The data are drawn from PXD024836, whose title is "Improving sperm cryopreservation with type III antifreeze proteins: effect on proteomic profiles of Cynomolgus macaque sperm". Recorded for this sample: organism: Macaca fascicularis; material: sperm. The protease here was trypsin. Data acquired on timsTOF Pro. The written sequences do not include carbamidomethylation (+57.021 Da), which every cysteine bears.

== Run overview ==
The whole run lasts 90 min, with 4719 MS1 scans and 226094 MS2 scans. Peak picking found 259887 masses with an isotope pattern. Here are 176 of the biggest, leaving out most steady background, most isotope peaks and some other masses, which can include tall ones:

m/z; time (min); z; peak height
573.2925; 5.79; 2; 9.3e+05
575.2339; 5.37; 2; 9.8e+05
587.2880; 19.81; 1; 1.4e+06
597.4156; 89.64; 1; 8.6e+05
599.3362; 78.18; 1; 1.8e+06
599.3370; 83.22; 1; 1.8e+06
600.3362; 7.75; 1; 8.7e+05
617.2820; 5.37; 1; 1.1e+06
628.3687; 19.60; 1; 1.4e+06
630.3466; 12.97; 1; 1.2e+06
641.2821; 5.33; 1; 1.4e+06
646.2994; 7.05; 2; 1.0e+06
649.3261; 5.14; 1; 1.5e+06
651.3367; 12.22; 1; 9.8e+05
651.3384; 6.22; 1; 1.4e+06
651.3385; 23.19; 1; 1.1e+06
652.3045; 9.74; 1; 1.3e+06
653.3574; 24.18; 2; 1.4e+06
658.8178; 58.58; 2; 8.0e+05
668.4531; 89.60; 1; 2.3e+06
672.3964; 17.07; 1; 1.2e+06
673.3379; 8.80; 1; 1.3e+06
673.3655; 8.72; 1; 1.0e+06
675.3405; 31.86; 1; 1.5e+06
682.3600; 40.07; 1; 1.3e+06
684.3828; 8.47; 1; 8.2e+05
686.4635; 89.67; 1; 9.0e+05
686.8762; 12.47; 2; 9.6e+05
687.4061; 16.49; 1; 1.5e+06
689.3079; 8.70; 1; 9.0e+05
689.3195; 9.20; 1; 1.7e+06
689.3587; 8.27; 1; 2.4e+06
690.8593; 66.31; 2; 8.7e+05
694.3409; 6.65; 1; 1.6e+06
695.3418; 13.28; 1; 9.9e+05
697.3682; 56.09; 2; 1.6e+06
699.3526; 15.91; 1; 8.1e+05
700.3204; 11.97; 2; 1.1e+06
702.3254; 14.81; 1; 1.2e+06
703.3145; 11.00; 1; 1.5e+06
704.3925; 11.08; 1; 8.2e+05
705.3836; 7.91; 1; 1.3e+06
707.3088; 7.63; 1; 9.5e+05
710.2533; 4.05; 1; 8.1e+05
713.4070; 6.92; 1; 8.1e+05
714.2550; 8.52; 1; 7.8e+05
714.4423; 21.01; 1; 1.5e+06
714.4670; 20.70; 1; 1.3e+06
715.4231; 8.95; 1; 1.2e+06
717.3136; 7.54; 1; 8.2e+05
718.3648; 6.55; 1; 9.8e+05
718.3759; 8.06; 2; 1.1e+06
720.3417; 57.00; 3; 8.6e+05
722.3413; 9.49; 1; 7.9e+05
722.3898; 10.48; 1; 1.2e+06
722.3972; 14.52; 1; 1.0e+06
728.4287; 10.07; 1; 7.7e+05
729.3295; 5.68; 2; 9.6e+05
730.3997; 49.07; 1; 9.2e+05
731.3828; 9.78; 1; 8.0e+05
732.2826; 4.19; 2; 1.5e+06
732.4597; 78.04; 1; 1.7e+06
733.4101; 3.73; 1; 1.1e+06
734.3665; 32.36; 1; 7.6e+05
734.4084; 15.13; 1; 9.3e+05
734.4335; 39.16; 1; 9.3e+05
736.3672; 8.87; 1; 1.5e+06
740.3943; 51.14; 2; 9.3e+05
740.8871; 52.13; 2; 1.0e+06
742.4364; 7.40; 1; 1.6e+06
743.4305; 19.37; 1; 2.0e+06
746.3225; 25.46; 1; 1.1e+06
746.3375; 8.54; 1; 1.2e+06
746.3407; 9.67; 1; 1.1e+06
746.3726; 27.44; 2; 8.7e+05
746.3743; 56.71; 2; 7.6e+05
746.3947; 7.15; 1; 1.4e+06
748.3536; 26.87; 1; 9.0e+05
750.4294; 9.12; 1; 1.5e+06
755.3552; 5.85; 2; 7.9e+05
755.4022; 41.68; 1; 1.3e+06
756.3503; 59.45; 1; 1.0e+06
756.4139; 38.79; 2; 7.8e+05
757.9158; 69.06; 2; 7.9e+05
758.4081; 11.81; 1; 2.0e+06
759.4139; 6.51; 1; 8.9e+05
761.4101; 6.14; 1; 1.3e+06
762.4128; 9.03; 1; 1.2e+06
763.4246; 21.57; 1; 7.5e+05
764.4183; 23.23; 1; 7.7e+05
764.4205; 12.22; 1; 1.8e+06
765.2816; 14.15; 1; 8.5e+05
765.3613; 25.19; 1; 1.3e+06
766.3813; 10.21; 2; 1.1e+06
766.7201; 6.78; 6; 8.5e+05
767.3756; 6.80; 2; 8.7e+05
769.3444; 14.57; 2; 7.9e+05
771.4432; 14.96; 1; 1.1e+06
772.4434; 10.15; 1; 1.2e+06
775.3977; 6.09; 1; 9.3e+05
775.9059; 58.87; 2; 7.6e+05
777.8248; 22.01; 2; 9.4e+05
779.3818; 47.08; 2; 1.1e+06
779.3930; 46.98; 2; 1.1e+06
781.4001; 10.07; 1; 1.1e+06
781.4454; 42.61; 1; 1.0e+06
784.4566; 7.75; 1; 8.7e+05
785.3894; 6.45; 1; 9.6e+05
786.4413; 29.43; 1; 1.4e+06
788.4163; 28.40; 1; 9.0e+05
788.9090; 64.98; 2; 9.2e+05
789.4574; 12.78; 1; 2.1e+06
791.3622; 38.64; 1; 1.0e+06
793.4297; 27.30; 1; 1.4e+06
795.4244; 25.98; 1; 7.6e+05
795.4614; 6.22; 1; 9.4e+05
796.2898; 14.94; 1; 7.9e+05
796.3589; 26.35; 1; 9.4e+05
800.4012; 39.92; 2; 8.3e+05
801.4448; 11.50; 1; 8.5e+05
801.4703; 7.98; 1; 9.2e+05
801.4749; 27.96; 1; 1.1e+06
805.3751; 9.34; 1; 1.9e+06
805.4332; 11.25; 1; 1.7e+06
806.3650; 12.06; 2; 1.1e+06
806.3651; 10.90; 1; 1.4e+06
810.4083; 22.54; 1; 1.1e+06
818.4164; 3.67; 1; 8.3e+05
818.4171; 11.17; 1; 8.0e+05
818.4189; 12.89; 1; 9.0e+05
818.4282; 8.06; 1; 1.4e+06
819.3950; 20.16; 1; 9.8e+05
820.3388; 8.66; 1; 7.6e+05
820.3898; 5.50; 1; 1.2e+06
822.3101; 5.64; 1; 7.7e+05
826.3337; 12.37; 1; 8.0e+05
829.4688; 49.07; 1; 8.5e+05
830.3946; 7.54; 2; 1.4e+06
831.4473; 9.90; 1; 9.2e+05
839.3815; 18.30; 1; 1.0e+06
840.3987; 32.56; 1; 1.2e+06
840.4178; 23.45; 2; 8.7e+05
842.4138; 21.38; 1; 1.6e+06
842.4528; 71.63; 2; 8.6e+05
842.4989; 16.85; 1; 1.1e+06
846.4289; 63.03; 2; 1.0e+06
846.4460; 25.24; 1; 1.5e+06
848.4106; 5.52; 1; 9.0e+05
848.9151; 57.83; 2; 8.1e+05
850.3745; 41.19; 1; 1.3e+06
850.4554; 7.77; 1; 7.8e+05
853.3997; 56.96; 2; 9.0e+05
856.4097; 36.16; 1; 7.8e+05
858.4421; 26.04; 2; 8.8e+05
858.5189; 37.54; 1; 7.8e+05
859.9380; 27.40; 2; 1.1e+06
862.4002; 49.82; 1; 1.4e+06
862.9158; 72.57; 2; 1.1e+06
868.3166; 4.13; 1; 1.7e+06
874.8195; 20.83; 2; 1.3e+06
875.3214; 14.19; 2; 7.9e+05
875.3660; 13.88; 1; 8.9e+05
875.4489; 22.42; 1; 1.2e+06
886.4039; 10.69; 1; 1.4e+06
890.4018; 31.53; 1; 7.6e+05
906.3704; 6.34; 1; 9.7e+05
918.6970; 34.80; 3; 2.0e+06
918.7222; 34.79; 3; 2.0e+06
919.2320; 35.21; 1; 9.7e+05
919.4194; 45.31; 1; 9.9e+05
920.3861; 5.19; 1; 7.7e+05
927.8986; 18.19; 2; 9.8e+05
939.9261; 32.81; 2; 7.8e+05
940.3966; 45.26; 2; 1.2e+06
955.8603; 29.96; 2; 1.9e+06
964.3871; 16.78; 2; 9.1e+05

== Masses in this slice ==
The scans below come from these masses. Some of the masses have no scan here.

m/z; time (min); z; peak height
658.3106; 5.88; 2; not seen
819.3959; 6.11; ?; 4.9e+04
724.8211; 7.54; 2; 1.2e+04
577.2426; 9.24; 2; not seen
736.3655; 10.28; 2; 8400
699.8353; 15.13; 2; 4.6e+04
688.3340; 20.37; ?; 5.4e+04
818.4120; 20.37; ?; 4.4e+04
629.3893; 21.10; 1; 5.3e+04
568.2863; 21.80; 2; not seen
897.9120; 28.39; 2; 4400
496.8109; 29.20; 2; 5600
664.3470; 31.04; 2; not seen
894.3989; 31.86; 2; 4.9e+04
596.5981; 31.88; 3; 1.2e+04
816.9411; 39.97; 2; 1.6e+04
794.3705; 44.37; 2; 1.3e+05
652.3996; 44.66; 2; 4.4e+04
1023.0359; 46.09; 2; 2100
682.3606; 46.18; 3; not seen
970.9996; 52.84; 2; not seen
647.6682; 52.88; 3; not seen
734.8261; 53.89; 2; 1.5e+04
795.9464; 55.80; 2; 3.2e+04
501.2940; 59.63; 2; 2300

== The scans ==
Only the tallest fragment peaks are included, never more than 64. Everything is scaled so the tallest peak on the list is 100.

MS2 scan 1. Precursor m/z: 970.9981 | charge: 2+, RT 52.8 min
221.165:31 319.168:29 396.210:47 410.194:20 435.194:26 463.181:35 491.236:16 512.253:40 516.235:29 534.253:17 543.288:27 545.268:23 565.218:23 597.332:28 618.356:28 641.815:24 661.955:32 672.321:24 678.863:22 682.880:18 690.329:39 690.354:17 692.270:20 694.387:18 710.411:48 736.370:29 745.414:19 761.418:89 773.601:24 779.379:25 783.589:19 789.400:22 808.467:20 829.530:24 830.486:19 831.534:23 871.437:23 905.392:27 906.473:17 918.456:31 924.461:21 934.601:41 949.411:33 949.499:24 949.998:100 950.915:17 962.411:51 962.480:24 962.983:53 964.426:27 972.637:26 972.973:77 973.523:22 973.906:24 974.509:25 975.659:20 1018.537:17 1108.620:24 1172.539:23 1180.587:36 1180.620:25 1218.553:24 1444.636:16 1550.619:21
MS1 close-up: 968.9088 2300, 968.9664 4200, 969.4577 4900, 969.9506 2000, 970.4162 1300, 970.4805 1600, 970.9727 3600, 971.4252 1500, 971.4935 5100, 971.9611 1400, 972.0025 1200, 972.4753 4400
Assigned peaks: none made
Best hit: no reliable match

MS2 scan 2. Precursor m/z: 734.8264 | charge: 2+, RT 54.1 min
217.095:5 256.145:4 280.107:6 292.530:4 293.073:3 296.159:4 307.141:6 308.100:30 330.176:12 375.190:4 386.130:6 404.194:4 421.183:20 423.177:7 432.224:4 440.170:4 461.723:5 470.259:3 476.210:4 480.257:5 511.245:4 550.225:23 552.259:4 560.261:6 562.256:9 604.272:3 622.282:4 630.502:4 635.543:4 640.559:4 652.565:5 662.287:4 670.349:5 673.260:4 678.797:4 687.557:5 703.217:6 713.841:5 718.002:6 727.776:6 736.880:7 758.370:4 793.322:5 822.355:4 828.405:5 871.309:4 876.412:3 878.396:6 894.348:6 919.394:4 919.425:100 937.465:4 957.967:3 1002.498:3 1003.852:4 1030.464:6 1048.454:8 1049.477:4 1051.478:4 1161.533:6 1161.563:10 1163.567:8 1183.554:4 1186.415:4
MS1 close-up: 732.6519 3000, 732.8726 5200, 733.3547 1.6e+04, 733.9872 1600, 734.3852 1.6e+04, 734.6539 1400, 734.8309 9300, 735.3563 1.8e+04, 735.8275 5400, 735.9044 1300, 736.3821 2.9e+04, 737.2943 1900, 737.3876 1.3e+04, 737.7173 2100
Assigned peaks: 307.141 (y2 +CK), 404.194 (y3 +P), 562.256 (y5 +TG), 822.355 (y7 +PY), 919.425 (y8 +P), 1048.454 (y9 +E), 1161.563 (y10 +L), 308.100 (b2 +FC), 421.183 (b3 +L), 550.225 (b4 +E), 1030.464 (y9-H2O), 280.107 (a2)
Best hit: FCLEPPYTGPCK
Match probability: 0.99

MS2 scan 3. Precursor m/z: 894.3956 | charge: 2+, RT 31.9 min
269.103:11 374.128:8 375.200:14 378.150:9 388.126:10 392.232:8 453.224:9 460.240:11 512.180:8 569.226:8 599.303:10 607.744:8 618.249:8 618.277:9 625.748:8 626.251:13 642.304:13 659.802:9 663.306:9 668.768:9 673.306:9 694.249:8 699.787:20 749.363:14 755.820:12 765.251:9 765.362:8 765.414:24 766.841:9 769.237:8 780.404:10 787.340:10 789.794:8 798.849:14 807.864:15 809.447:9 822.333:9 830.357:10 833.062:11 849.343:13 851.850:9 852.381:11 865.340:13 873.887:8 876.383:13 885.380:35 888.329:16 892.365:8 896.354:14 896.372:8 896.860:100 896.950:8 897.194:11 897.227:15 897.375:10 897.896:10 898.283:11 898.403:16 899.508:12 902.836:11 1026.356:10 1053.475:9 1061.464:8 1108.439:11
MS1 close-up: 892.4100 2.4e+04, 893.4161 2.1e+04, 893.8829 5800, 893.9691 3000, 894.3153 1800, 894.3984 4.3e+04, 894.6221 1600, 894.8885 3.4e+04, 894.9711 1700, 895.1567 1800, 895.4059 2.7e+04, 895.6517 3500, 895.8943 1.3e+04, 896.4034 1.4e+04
Assigned peaks: 642.304 (y10++), 625.748 (b12++), 755.820 (b14++ +FL), 798.849 (y14-NH3++), 626.251 (b12++ isotope)
Best hit: SSEGGSHEHDINFLMK
Match probability: 0.55
Also possible: another sequence or form [0.45]

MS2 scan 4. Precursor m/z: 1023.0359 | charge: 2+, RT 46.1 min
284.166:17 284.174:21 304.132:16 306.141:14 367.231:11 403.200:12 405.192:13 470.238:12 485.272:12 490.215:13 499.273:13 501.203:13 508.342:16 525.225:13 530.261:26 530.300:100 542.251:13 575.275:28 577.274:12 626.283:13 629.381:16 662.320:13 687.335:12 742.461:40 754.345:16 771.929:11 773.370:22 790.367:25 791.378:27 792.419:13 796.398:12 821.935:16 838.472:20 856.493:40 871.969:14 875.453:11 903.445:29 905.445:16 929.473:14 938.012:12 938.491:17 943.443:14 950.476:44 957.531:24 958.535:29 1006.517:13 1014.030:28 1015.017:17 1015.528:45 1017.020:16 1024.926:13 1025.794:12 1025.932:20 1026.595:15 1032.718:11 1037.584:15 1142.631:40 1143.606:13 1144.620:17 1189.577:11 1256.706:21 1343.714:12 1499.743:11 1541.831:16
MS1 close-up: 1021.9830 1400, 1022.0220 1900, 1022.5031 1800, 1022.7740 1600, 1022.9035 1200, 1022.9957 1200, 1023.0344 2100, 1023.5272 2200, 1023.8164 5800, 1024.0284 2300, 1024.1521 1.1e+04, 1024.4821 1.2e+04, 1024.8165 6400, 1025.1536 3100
Assigned peaks: 284.174 (y2 +HK), 530.300 (y4 +FV), 629.381 (y5 +V), 742.461 (y6 +L), 856.493 (y7 +N), 957.531 (y8 +T), 1142.631 (y10 +GQ), 1541.831 (y14), 821.935 (y15++ +T), 304.132 (b3 +TAM), 403.200 (b4 +V), 575.275 (b6 +TA), 662.320 (b7 +S), 790.367 (b8 +Q), 903.445 (b9 +L), 1189.577 (b12 +GQT), 943.443 (b10-NH3), 875.453 (a9), 1014.030 (precursor-H2O++), 958.535 (y8 isotope)
Best hit: TAMVTASQLGQTNLVFVHK
Match probability: 0.99

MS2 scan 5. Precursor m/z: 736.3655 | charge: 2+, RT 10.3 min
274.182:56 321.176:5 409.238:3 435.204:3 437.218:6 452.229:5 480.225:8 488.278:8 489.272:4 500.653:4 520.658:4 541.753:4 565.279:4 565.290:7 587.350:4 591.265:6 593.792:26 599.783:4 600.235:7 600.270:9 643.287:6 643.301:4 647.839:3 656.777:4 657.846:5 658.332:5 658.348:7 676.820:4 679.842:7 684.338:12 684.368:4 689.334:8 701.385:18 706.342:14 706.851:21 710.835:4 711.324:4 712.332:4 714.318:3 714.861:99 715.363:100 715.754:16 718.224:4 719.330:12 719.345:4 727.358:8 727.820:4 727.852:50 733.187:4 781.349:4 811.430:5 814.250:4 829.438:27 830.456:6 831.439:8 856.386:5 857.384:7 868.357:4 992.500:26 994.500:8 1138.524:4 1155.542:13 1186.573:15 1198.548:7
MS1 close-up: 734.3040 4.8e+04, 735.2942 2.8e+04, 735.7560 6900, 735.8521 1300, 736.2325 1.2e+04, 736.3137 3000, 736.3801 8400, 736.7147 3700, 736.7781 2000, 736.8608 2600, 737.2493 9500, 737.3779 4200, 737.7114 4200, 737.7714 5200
Assigned peaks: 274.182 (y2 +VR), 488.278 (y4 +VD), 587.350 (y5 +V), 701.385 (y6 +N), 829.438 (y7 +Q), 992.500 (y8 +Y), 565.290 (y9++ +H), 1186.573 (y10 +G), 593.792 (y10++), 657.846 (y11++ +K), 480.225 (b4), 643.301 (b5 +Y), 1198.548 (b10), 599.783 (b10++), 684.368 (y6-NH3), 811.430 (y7-H2O), 868.357 (b7-NH3), 591.265 (b10-NH3++), 452.229 (a4), 727.358 (precursor-H2O++), 727.852 (precursor-NH3++), 658.348 (y11++ isotope)
Best hit: [Carbamyl]-NKGHYQNVVDVR
Match probability: 0.45
Also possible: NK[Carbamyl]GHYQNVVDVR [0.30]; another sequence or form [0.25]
The doubt is over which residue is modified.

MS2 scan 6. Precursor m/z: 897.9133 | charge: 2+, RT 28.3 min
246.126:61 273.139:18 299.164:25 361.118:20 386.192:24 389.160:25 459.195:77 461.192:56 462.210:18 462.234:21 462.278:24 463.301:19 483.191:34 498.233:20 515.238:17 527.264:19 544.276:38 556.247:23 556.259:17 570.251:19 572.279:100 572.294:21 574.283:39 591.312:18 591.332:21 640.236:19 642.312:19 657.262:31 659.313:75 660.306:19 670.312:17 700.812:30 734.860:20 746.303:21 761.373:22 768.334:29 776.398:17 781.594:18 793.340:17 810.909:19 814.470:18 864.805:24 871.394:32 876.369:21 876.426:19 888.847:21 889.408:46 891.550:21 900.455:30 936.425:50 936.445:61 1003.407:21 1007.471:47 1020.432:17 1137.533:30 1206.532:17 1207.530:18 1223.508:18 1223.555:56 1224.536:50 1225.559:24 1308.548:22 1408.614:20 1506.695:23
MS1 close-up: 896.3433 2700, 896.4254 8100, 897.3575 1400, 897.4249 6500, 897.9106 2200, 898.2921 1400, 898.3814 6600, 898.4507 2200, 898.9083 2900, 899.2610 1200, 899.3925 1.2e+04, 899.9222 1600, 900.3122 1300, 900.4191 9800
Assigned peaks: 591.332 (y5), 776.398 (y7 +GQ), 936.445 (y8 +C), 1007.471 (y9 +A), 1223.555 (y11 +SE), 761.373 (y14++ +NAL), 459.195 (b4), 572.279 (b5 +L), 659.313 (b6 +S), 1206.532 (y11-NH3), 660.306 (y12-NH3++), 246.126 (a2), 889.408 (precursor-NH3++), 361.118 (int EAC), 1207.530 (y11-NH3 isotope)
Best hit: CINALSEACGQEITTK
Match probability: 0.90

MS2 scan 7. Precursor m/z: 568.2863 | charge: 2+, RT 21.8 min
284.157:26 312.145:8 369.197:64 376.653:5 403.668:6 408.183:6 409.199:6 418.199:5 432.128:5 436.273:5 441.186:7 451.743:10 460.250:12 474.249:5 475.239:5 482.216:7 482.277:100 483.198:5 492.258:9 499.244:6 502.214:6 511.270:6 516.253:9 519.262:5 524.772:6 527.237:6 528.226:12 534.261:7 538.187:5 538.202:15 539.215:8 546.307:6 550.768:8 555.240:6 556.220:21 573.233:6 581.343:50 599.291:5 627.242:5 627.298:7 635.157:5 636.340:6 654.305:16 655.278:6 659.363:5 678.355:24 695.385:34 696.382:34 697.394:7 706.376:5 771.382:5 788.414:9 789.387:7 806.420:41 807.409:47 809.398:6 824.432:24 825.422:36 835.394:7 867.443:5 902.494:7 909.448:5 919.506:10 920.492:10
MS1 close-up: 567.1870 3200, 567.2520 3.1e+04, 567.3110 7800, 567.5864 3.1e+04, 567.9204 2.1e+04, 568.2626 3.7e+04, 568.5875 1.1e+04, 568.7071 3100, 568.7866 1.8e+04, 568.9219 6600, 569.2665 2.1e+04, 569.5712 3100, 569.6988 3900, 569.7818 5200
Assigned peaks: 369.197 (y3 +GHR), 482.277 (y4 +I), 581.343 (y5 +V), 695.385 (y6 +N), 806.420 (y7 +E[Dehydrated]), 919.506 (y8 +L), 460.250 (y8++), 555.240 (b5), 654.305 (b6 +V), 678.355 (y6-NH3), 788.414 (y7-H2O), 789.387 (y7-NH3), 902.494 (y8-NH3), 451.743 (y8-NH3++), 538.202 (b5-NH3)
Best hit: DTLE[Dehydrated]NVIGHR
Match probability: 0.80
Also possible: another sequence or form [0.20]

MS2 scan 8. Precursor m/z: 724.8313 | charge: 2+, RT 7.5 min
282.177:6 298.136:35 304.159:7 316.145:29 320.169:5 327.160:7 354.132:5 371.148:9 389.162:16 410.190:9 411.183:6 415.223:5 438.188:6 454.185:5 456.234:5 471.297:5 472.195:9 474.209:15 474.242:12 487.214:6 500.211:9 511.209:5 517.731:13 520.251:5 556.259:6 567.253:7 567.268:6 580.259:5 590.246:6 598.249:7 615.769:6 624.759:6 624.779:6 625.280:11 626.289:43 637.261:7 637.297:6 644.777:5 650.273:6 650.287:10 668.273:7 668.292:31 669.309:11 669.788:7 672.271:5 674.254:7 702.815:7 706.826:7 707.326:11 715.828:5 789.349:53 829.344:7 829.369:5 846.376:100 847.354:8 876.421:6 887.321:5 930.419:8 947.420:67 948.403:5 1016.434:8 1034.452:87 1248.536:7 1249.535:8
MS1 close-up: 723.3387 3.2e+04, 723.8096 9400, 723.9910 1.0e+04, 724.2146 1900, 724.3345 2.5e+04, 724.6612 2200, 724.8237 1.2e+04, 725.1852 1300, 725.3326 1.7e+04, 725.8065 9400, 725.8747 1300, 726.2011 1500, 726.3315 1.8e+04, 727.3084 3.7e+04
Assigned peaks: 626.289 (y5), 789.349 (y6 +Y), 846.376 (y7 +G), 947.420 (y8 +T), 474.209 (y8++), 1034.452 (y9 +S), 517.731 (y9++), 567.268 (y10++ +V), 1248.536 (y11 +D), 624.779 (y11++), 668.292 (y12++ +S), 316.145 (b3 +LSD), 415.223 (b4 +V), 829.369 (y7-NH3), 1016.434 (y9-H2O), 615.769 (y11-H2O++), 298.136 (b3-H2O), 876.421 (b9-H2O), 715.828 (precursor-H2O++), 389.162 (int SDVS), 1249.535 (y11 isotope)
Best hit: LSDVSTGYAQDHR
Match probability: 0.99

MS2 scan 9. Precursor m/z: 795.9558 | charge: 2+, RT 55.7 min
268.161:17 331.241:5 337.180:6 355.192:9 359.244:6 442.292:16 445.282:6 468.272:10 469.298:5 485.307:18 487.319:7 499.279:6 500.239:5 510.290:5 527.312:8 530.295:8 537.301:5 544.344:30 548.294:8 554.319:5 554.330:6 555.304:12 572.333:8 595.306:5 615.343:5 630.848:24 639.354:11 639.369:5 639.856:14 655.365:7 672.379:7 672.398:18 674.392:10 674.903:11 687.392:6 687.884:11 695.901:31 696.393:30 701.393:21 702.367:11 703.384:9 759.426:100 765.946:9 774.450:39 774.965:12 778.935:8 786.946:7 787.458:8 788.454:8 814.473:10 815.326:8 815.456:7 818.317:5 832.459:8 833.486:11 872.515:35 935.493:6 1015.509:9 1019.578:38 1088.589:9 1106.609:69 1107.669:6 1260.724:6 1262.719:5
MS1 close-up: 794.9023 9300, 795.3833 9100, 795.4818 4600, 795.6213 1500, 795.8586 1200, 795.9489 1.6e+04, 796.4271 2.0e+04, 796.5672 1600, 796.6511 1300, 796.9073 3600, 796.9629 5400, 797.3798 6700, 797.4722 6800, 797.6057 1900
Assigned peaks: 487.319 (y4), 544.344 (y5 +G), 672.398 (y6 +Q), 759.426 (y7 +S), 872.515 (y8 +L), 1019.578 (y9 +F), 510.290 (y9++), 1106.609 (y10 +S), 639.369 (y11++ +K[Carbamyl]), 695.901 (y12++ +L), 485.307 (b4), 572.333 (b5 +S), 527.312 (y5-NH3), 655.365 (y6-NH3), 1088.589 (y10-H2O), 630.848 (y11-NH3++), 687.392 (y12-NH3++), 468.272 (b4-NH3), 554.330 (b5-H2O), 555.304 (b5-NH3), 701.393 (b6-H2O), 702.367 (b6-NH3), 814.473 (b7-H2O), 815.456 (b7-NH3), 786.946 (precursor-H2O++), 787.458 (precursor-NH3++)
Best hit: TVLK[Carbamyl]SFLSQGQVLK
Match probability: 0.90

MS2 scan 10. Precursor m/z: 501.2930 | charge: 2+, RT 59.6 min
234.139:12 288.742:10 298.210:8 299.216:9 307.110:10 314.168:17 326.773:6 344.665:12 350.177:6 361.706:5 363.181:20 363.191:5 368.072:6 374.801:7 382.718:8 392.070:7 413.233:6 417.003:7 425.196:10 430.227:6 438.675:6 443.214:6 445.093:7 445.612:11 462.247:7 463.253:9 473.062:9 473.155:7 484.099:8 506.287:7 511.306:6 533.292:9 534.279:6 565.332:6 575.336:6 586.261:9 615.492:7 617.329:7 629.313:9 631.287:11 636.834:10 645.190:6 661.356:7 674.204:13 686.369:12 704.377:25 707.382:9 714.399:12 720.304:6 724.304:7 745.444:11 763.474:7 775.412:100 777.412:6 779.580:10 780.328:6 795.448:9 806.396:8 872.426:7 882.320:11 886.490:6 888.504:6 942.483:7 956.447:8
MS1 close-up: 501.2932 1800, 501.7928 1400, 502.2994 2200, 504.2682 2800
Assigned peaks: 234.139 (y2 +SK), 363.181 (y3 +E), 462.247 (y4 +V), 575.336 (y5 +I), 704.377 (y6 +E), 775.412 (y7 +A), 888.504 (y8 +I), 298.210 (b3 +IIA), 686.369 (y6-H2O), 314.168 (int IAE), 413.233 (int AEIV)
Best hit: IIAEIVESK
Match probability: 0.99

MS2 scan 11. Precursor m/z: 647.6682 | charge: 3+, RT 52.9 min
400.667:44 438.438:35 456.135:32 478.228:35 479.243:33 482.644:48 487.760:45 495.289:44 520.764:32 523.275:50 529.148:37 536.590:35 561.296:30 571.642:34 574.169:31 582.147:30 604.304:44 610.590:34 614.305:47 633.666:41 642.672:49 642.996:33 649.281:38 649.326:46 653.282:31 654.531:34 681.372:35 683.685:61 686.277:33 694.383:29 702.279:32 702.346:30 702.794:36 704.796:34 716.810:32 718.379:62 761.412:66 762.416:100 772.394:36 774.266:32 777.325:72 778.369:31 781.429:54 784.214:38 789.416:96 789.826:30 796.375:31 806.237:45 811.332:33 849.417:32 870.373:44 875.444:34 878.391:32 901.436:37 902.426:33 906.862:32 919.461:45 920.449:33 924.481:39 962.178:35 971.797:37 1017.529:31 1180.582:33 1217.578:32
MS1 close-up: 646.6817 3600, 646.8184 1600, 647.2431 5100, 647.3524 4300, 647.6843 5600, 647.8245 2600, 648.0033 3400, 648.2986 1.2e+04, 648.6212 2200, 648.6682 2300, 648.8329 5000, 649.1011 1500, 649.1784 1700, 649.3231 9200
Assigned peaks: 718.379 (y6), 789.416 (y7 +A), 1017.529 (y9 +VE), 1180.582 (y10 +Y), 561.296 (b5), 761.412 (b7 +TV), 924.481 (b8 +Y), 772.394 (y7-NH3), 901.436 (y8-NH3), 875.444 (b16-NH3++)
Best hit: VKDFATVYVEAIK[Carbamyl]DSGR
Match probability: 0.40
Also possible: another sequence or form [0.60]

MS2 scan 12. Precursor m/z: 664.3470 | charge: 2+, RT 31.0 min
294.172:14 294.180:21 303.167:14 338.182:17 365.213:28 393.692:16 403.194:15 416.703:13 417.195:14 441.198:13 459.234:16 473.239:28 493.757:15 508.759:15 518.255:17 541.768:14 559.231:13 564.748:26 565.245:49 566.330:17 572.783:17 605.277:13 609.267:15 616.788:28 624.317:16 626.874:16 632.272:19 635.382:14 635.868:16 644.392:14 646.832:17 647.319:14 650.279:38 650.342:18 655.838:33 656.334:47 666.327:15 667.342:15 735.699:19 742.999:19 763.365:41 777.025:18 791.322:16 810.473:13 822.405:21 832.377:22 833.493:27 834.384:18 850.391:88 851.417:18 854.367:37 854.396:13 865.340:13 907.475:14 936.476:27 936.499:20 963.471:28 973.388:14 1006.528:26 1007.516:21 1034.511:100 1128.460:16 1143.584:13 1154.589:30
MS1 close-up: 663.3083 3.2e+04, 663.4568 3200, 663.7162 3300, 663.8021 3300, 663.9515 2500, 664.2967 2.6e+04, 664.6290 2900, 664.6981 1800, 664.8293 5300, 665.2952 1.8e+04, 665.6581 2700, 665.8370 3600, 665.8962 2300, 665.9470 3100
Assigned peaks: 294.180 (y2 +FK), 365.213 (y3 +A), 650.279 (b6), 763.365 (b7 +L), 850.391 (b8 +S), 963.471 (b9 +L), 1034.511 (b10 +A), 632.272 (b6-H2O), 832.377 (b8-H2O), 473.239 (b9-H2O++)
Best hit: RGSGEYLSLAFK
Match probability: 0.90

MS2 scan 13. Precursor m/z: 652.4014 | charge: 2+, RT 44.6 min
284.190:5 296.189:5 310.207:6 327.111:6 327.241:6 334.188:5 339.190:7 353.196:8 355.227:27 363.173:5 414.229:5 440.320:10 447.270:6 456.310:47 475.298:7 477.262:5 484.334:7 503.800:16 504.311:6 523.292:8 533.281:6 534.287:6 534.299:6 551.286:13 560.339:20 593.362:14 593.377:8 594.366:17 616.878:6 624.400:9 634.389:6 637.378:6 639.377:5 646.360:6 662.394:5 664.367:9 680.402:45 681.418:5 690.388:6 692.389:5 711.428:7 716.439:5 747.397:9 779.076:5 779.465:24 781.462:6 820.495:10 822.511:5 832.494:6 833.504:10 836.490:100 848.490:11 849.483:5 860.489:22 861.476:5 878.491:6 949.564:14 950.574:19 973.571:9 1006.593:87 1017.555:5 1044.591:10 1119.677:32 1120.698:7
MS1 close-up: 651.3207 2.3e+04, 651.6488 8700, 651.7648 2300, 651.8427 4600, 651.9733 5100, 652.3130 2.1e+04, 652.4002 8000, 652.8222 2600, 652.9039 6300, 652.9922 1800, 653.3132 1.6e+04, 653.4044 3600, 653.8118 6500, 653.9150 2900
Assigned peaks: 456.310 (y4), 593.377 (y5 +H), 680.402 (y6 +S), 779.465 (y7 +V), 836.490 (y8 +G), 949.564 (y9 +L), 475.298 (y9++), 1006.593 (y10 +G), 503.800 (y10++), 1119.677 (y11 +I), 560.339 (y11++), 616.878 (y12++ +L), 355.227 (b4), 624.400 (b7 +LGV), 711.428 (b8 +S), 848.490 (b9 +H), 1044.591 (b11 +PV), 662.394 (y6-H2O), 820.495 (a9), 310.207 (int PVL)
Best hit: ALIGLGVSHPVLK
Match probability: 0.99

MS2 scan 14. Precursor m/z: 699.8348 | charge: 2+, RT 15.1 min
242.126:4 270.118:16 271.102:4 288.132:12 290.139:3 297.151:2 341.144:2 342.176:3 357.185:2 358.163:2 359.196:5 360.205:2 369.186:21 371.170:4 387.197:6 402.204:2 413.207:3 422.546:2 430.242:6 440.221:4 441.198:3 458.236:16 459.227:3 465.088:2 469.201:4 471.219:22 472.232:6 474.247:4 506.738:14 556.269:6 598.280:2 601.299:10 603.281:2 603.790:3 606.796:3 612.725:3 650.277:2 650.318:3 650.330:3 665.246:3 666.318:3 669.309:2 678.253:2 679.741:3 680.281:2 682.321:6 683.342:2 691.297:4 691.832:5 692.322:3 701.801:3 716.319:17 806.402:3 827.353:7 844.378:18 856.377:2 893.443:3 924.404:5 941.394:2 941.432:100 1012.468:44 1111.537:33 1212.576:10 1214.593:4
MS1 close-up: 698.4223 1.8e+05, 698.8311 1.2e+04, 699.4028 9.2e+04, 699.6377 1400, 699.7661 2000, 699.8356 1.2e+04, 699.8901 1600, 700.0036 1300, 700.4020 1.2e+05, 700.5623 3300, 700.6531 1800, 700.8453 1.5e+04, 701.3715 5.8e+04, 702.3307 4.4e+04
Assigned peaks: 359.196 (y3 +PSR), 601.299 (y5 +QN), 716.319 (y6 +D), 844.378 (y7 +Q), 941.432 (y8 +P), 471.219 (y8++), 1012.468 (y9 +A), 506.738 (y9++), 1111.537 (y10 +V), 556.269 (y10++), 1212.576 (y11 +T), 606.796 (y11++), 288.132 (b2 +WT), 387.197 (b3 +V), 458.236 (b4 +A), 683.342 (b6 +PQ), 342.176 (y3-NH3), 827.353 (y7-NH3), 924.404 (y8-NH3), 598.280 (y11-NH3++), 270.118 (b2-H2O), 369.186 (b3-H2O), 440.221 (b4-H2O), 666.318 (b6-NH3), 430.242 (a4), 297.151 (int APQ), 341.144 (int PQD), 469.201 (int PQDQ)
Best hit: WTVAPQDQNPSR
Match probability: 0.99

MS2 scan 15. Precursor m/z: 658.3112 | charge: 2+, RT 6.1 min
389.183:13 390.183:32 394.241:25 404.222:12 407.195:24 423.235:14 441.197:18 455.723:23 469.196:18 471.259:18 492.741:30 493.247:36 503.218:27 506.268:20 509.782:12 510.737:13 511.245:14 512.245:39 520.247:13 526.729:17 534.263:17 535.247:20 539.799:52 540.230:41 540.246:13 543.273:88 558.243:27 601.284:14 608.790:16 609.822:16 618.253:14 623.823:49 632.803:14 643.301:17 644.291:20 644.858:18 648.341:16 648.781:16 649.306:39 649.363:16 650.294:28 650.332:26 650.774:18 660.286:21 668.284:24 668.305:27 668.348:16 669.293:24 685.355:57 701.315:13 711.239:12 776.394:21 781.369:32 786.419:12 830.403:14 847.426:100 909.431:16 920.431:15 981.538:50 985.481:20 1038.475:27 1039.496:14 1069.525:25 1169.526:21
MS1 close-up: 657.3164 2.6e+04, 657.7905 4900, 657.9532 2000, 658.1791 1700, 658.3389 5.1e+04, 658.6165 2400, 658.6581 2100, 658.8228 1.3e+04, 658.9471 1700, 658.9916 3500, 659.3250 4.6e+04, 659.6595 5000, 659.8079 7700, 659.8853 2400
Assigned peaks: 407.195 (y3 +EMK), 535.247 (y4 +Q), 648.341 (y5 +L), 776.394 (y6 +Q), 847.426 (y7 +A), 492.741 (y8++ +H), 543.273 (y9++ +T), 469.196 (b4), 540.246 (b5 +A), 668.305 (b6 +Q), 781.369 (b7 +L), 909.431 (b8 +Q), 1038.475 (b9 +E), 1169.526 (b10 +M), 389.183 (y3-H2O), 830.403 (y7-NH3), 534.263 (y9-H2O++), 650.294 (b6-H2O), 510.737 (b9-H2O++), 512.245 (a5), 649.306 (precursor-H2O++), 493.247 (y8++ isotope)
Best hit: TETHAQLQEMK
Match probability: 0.99

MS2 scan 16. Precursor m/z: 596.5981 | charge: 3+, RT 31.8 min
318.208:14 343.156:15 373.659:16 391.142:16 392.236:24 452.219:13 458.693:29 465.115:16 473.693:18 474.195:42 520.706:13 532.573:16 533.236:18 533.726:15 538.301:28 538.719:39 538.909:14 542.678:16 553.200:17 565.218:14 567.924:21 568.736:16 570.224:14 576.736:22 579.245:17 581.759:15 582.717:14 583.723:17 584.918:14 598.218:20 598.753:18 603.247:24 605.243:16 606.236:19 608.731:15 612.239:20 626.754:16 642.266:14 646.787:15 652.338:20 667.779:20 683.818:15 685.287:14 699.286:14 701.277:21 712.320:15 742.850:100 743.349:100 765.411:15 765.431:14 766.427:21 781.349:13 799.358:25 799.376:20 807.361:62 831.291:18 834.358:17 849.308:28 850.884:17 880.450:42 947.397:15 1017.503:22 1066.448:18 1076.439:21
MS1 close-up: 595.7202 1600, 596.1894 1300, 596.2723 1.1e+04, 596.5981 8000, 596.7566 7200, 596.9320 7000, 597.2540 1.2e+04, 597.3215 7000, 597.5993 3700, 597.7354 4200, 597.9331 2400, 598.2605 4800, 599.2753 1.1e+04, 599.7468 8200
Assigned peaks: 538.301 (y4), 652.338 (y5 +N), 765.431 (y6 +I), 880.450 (y7 +D), 1017.503 (y8 +H), 742.850 (y13++), 807.361 (y14++ +E), 850.884 (y15++ +S), 568.736 (b11++), 699.286 (b13++ +NF), 343.156 (int DIN), 743.349 (y13++ isotope)
Best hit: SSEGGSHEHDINFLMK
Match probability: 0.99

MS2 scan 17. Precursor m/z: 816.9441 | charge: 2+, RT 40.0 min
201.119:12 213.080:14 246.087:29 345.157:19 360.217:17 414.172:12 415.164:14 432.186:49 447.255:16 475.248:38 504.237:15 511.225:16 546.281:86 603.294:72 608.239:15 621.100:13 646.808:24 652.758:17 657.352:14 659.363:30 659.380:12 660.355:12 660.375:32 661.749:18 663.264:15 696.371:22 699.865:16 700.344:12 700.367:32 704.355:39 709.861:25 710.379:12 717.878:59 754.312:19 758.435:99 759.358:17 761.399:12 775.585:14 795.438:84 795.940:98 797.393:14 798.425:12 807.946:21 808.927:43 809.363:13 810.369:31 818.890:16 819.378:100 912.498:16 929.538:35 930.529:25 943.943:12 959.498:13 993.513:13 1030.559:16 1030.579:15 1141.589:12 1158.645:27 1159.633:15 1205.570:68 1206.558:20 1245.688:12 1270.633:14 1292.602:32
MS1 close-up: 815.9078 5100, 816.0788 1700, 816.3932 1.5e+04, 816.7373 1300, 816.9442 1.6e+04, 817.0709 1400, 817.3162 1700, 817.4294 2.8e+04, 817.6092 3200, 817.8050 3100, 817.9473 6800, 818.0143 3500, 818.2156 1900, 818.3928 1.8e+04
Assigned peaks: 360.217 (y3 +NVK), 546.281 (y5 +AD), 659.363 (y6 +I), 758.435 (y7 +V), 929.538 (y8 +K[Carbamyl]), 1030.579 (y9 +T), 717.878 (y12++ +FEQ), 475.248 (b4), 704.355 (b6 +QT), 1158.645 (b10), 912.498 (y8-NH3), 1270.633 (y11-NH3), 447.255 (a4), 807.946 (precursor-H2O++)
Best hit: VVFEQTK[Carbamyl]VIADNVK
Match probability: 0.90

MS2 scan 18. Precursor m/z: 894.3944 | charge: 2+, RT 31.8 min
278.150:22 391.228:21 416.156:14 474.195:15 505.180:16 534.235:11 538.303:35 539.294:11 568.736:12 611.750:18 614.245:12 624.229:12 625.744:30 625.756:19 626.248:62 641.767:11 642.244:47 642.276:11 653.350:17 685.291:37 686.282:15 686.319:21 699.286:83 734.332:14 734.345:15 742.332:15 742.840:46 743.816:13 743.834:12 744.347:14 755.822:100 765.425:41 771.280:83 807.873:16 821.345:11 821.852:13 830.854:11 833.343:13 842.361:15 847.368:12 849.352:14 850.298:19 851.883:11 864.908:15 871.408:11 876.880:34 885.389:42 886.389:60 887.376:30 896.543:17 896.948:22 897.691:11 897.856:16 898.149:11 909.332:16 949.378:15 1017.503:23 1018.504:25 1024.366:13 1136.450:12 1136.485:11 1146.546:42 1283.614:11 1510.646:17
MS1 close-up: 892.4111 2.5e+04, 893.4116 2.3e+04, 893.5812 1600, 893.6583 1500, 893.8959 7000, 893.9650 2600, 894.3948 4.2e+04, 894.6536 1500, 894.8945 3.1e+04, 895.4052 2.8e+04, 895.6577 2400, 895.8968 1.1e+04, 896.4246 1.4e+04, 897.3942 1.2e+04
Same neutral mass as scan 16, in a different charge state and at about the same time. Recurring here: that scan's b11++, b13++, y4, y6, y8 and y13++.
Assigned peaks: 278.150 (y2 +MK), 391.228 (y3 +L), 538.303 (y4 +F), 765.425 (y6 +IN), 1017.503 (y8 +HD), 1146.546 (y9 +E), 1283.614 (y10 +H), 742.840 (y13++ +GGS), 505.180 (b6), 642.244 (b7 +H), 771.280 (b8 +E), 1136.450 (b11 +HDI), 568.736 (b11++), 625.756 (b12++ +N), 699.286 (b13++ +F), 1510.646 (b14 +L), 755.822 (b14++), 821.345 (b15++ +M), 734.332 (y13-NH3++), 842.361 (y15-NH3++), 624.229 (b7-H2O), 614.245 (a7), 885.389 (precursor-H2O++), 821.852 (b15++ isotope), 1018.504 (y8 isotope)
Best hit: SSEGGSHEHDINFLMK
Match probability: 0.99

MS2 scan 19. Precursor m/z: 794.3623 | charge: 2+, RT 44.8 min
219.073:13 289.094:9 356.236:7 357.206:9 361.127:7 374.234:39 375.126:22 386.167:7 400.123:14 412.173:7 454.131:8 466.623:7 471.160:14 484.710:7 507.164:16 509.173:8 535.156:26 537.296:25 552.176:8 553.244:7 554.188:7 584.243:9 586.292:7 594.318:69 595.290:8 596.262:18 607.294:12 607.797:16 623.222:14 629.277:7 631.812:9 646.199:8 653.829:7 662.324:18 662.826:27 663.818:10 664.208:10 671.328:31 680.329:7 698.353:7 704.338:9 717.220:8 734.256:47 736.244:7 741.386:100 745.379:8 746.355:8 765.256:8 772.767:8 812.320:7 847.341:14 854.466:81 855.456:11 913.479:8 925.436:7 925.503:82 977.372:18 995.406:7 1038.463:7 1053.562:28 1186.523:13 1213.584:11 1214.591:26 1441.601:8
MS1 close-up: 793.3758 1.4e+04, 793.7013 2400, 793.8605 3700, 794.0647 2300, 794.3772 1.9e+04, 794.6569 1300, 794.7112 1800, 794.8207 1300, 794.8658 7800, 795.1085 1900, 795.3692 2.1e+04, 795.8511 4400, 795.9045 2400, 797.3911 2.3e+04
Assigned peaks: 374.234 (y3 +QVK), 537.296 (y4 +Y), 594.318 (y5 +G), 741.386 (y6 +F), 854.466 (y7 +L), 925.503 (y8 +A), 1053.562 (y9 +Q), 1213.584 (y10 +C), 607.294 (y10++), 671.328 (y11++ +Q), 375.126 (b3 +DMQ), 535.156 (b4 +C), 734.256 (b6 +QA), 847.341 (b7 +L), 1441.601 (b12), 357.206 (y3-NH3), 717.220 (b6-NH3), 977.372 (b8-NH3), 219.073 (a2), 507.164 (a4), 289.094 (int QC), 607.797 (y10++ isotope)
Best hit: DMQCQALFGYQVK
Match probability: 0.99

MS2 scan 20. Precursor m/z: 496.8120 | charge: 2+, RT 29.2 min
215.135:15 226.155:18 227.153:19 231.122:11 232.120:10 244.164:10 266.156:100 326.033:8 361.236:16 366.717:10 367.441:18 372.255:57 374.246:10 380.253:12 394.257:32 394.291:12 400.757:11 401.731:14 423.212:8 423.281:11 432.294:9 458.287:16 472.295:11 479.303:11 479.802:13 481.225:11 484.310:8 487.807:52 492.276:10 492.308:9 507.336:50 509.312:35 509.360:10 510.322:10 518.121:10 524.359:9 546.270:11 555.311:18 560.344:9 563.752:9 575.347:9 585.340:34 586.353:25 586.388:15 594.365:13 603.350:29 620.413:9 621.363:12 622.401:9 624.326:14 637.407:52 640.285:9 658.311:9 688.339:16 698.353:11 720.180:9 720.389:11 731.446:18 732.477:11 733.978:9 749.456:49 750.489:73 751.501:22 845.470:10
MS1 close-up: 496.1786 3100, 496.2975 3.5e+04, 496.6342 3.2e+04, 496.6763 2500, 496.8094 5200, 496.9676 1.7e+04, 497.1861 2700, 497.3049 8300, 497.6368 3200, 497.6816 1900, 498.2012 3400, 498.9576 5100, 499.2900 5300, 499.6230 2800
Assigned peaks: 244.164 (y2 +PK), 372.255 (y3 +K), 509.312 (y4 +H), 637.407 (y5 +K), 750.489 (y6 +L), 432.294 (y7++ +L), 484.310 (b4), 621.363 (b5 +H), 749.456 (b6 +K), 603.350 (b5-H2O), 731.446 (b6-H2O), 366.717 (b6-NH3++), 215.135 (a2), 487.807 (precursor-H2O++), 507.336 (int LKHK)
Best hit: ELLKHKPK
Match probability: 0.99

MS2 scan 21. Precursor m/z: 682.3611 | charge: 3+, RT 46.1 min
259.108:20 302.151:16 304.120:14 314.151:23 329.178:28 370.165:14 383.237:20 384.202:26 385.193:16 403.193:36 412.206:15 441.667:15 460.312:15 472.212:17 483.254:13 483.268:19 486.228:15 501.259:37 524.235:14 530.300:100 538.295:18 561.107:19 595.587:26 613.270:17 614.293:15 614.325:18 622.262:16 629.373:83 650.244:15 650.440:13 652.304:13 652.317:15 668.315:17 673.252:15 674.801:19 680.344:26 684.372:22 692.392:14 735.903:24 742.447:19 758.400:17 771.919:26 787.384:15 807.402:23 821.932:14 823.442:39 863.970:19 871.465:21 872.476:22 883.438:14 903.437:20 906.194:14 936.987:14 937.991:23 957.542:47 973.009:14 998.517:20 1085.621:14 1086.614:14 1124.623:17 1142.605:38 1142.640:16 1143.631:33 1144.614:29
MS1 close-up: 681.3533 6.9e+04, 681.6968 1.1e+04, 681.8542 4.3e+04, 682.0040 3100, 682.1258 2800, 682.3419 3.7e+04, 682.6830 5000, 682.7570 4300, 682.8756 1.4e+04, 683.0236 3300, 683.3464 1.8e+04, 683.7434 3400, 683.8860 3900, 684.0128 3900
Same neutral mass as scan 4, at another charge and at about the same time. The peaks in common include that scan's b4, b9, y4, y5, y6, y8, y10 and y15++.
Assigned peaks: 383.237 (y3 +VHK), 530.300 (y4 +F), 629.373 (y5 +V), 742.447 (y6 +L), 957.542 (y8 +TN), 1085.621 (y9 +Q), 1142.640 (y10 +G), 692.392 (y12++ +QL), 735.903 (y13++ +S), 821.932 (y15++ +TA), 871.465 (y16++ +V), 936.987 (y17++ +M), 403.193 (b4), 903.437 (b9), 1124.623 (y10-H2O), 385.193 (b4-H2O), 486.228 (b5-H2O), 302.151 (int AMV), 329.178 (int SQL), 384.202 (int FVH), 483.268 (int VFVH)
Best hit: TAMVTASQLGQTNLVFVHK
Match probability: 0.99

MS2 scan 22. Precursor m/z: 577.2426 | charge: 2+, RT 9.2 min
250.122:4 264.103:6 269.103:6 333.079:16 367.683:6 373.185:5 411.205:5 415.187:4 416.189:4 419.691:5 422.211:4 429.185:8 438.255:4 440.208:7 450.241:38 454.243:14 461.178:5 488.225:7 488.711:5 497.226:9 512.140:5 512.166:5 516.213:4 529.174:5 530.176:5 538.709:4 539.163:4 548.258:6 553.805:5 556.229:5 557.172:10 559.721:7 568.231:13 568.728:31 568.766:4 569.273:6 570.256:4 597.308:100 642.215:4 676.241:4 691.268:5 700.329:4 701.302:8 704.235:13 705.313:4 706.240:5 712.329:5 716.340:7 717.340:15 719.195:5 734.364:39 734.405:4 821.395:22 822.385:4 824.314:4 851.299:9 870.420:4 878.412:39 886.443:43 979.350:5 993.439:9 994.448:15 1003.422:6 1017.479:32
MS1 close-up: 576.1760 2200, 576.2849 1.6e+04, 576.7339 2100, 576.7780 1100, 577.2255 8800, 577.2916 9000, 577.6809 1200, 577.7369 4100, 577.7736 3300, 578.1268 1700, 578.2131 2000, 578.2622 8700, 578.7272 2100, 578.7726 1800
Assigned peaks: 450.241 (y3 +FQR), 597.308 (y4 +F), 734.364 (y5 +H), 367.683 (y5++), 821.395 (y6 +S), 411.205 (y6++), 878.412 (y7 +G), 993.439 (y8 +D), 497.226 (y8++), 333.079 (b3 +CDG), 557.172 (b5 +SH), 704.235 (b6 +F), 851.299 (b7 +F), 979.350 (b8 +Q), 717.340 (y5-NH3), 488.225 (y8-H2O++), 488.711 (y8-NH3++), 539.163 (b5-H2O), 529.174 (a5), 676.241 (a6), 568.231 (precursor-H2O++), 568.728 (precursor-NH3++), 429.185 (int GSHF)
Best hit: CDGSHFFQR
Match probability: 0.99

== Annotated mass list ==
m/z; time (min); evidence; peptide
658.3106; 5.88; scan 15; TETHAQLQEMK
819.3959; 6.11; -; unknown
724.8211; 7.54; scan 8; LSDVSTGYAQDHR
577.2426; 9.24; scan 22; CDGSHFFQR
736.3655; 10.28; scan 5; [Carbamyl]-NKGHYQNVVDVR (only a guess)
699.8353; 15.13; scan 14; WTVAPQDQNPSR
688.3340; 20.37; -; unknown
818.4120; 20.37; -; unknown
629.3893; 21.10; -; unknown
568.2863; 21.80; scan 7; DTLE[Dehydrated]NVIGHR (uncertain)
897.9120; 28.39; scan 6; CINALSEACGQEITTK
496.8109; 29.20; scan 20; ELLKHKPK
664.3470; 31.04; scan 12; RGSGEYLSLAFK
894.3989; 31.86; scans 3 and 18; SSEGGSHEHDINFLMK
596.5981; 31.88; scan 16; SSEGGSHEHDINFLMK
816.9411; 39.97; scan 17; VVFEQTK[Carbamyl]VIADNVK
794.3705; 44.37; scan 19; DMQCQALFGYQVK
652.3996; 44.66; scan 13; ALIGLGVSHPVLK
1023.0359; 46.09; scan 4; TAMVTASQLGQTNLVFVHK
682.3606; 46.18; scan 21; TAMVTASQLGQTNLVFVHK
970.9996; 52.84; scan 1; unknown
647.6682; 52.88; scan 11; VKDFATVYVEAIK[Carbamyl]DSGR (only a guess)
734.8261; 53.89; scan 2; FCLEPPYTGPCK
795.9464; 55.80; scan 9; TVLK[Carbamyl]SFLSQGQVLK
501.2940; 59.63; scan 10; IIAEIVESK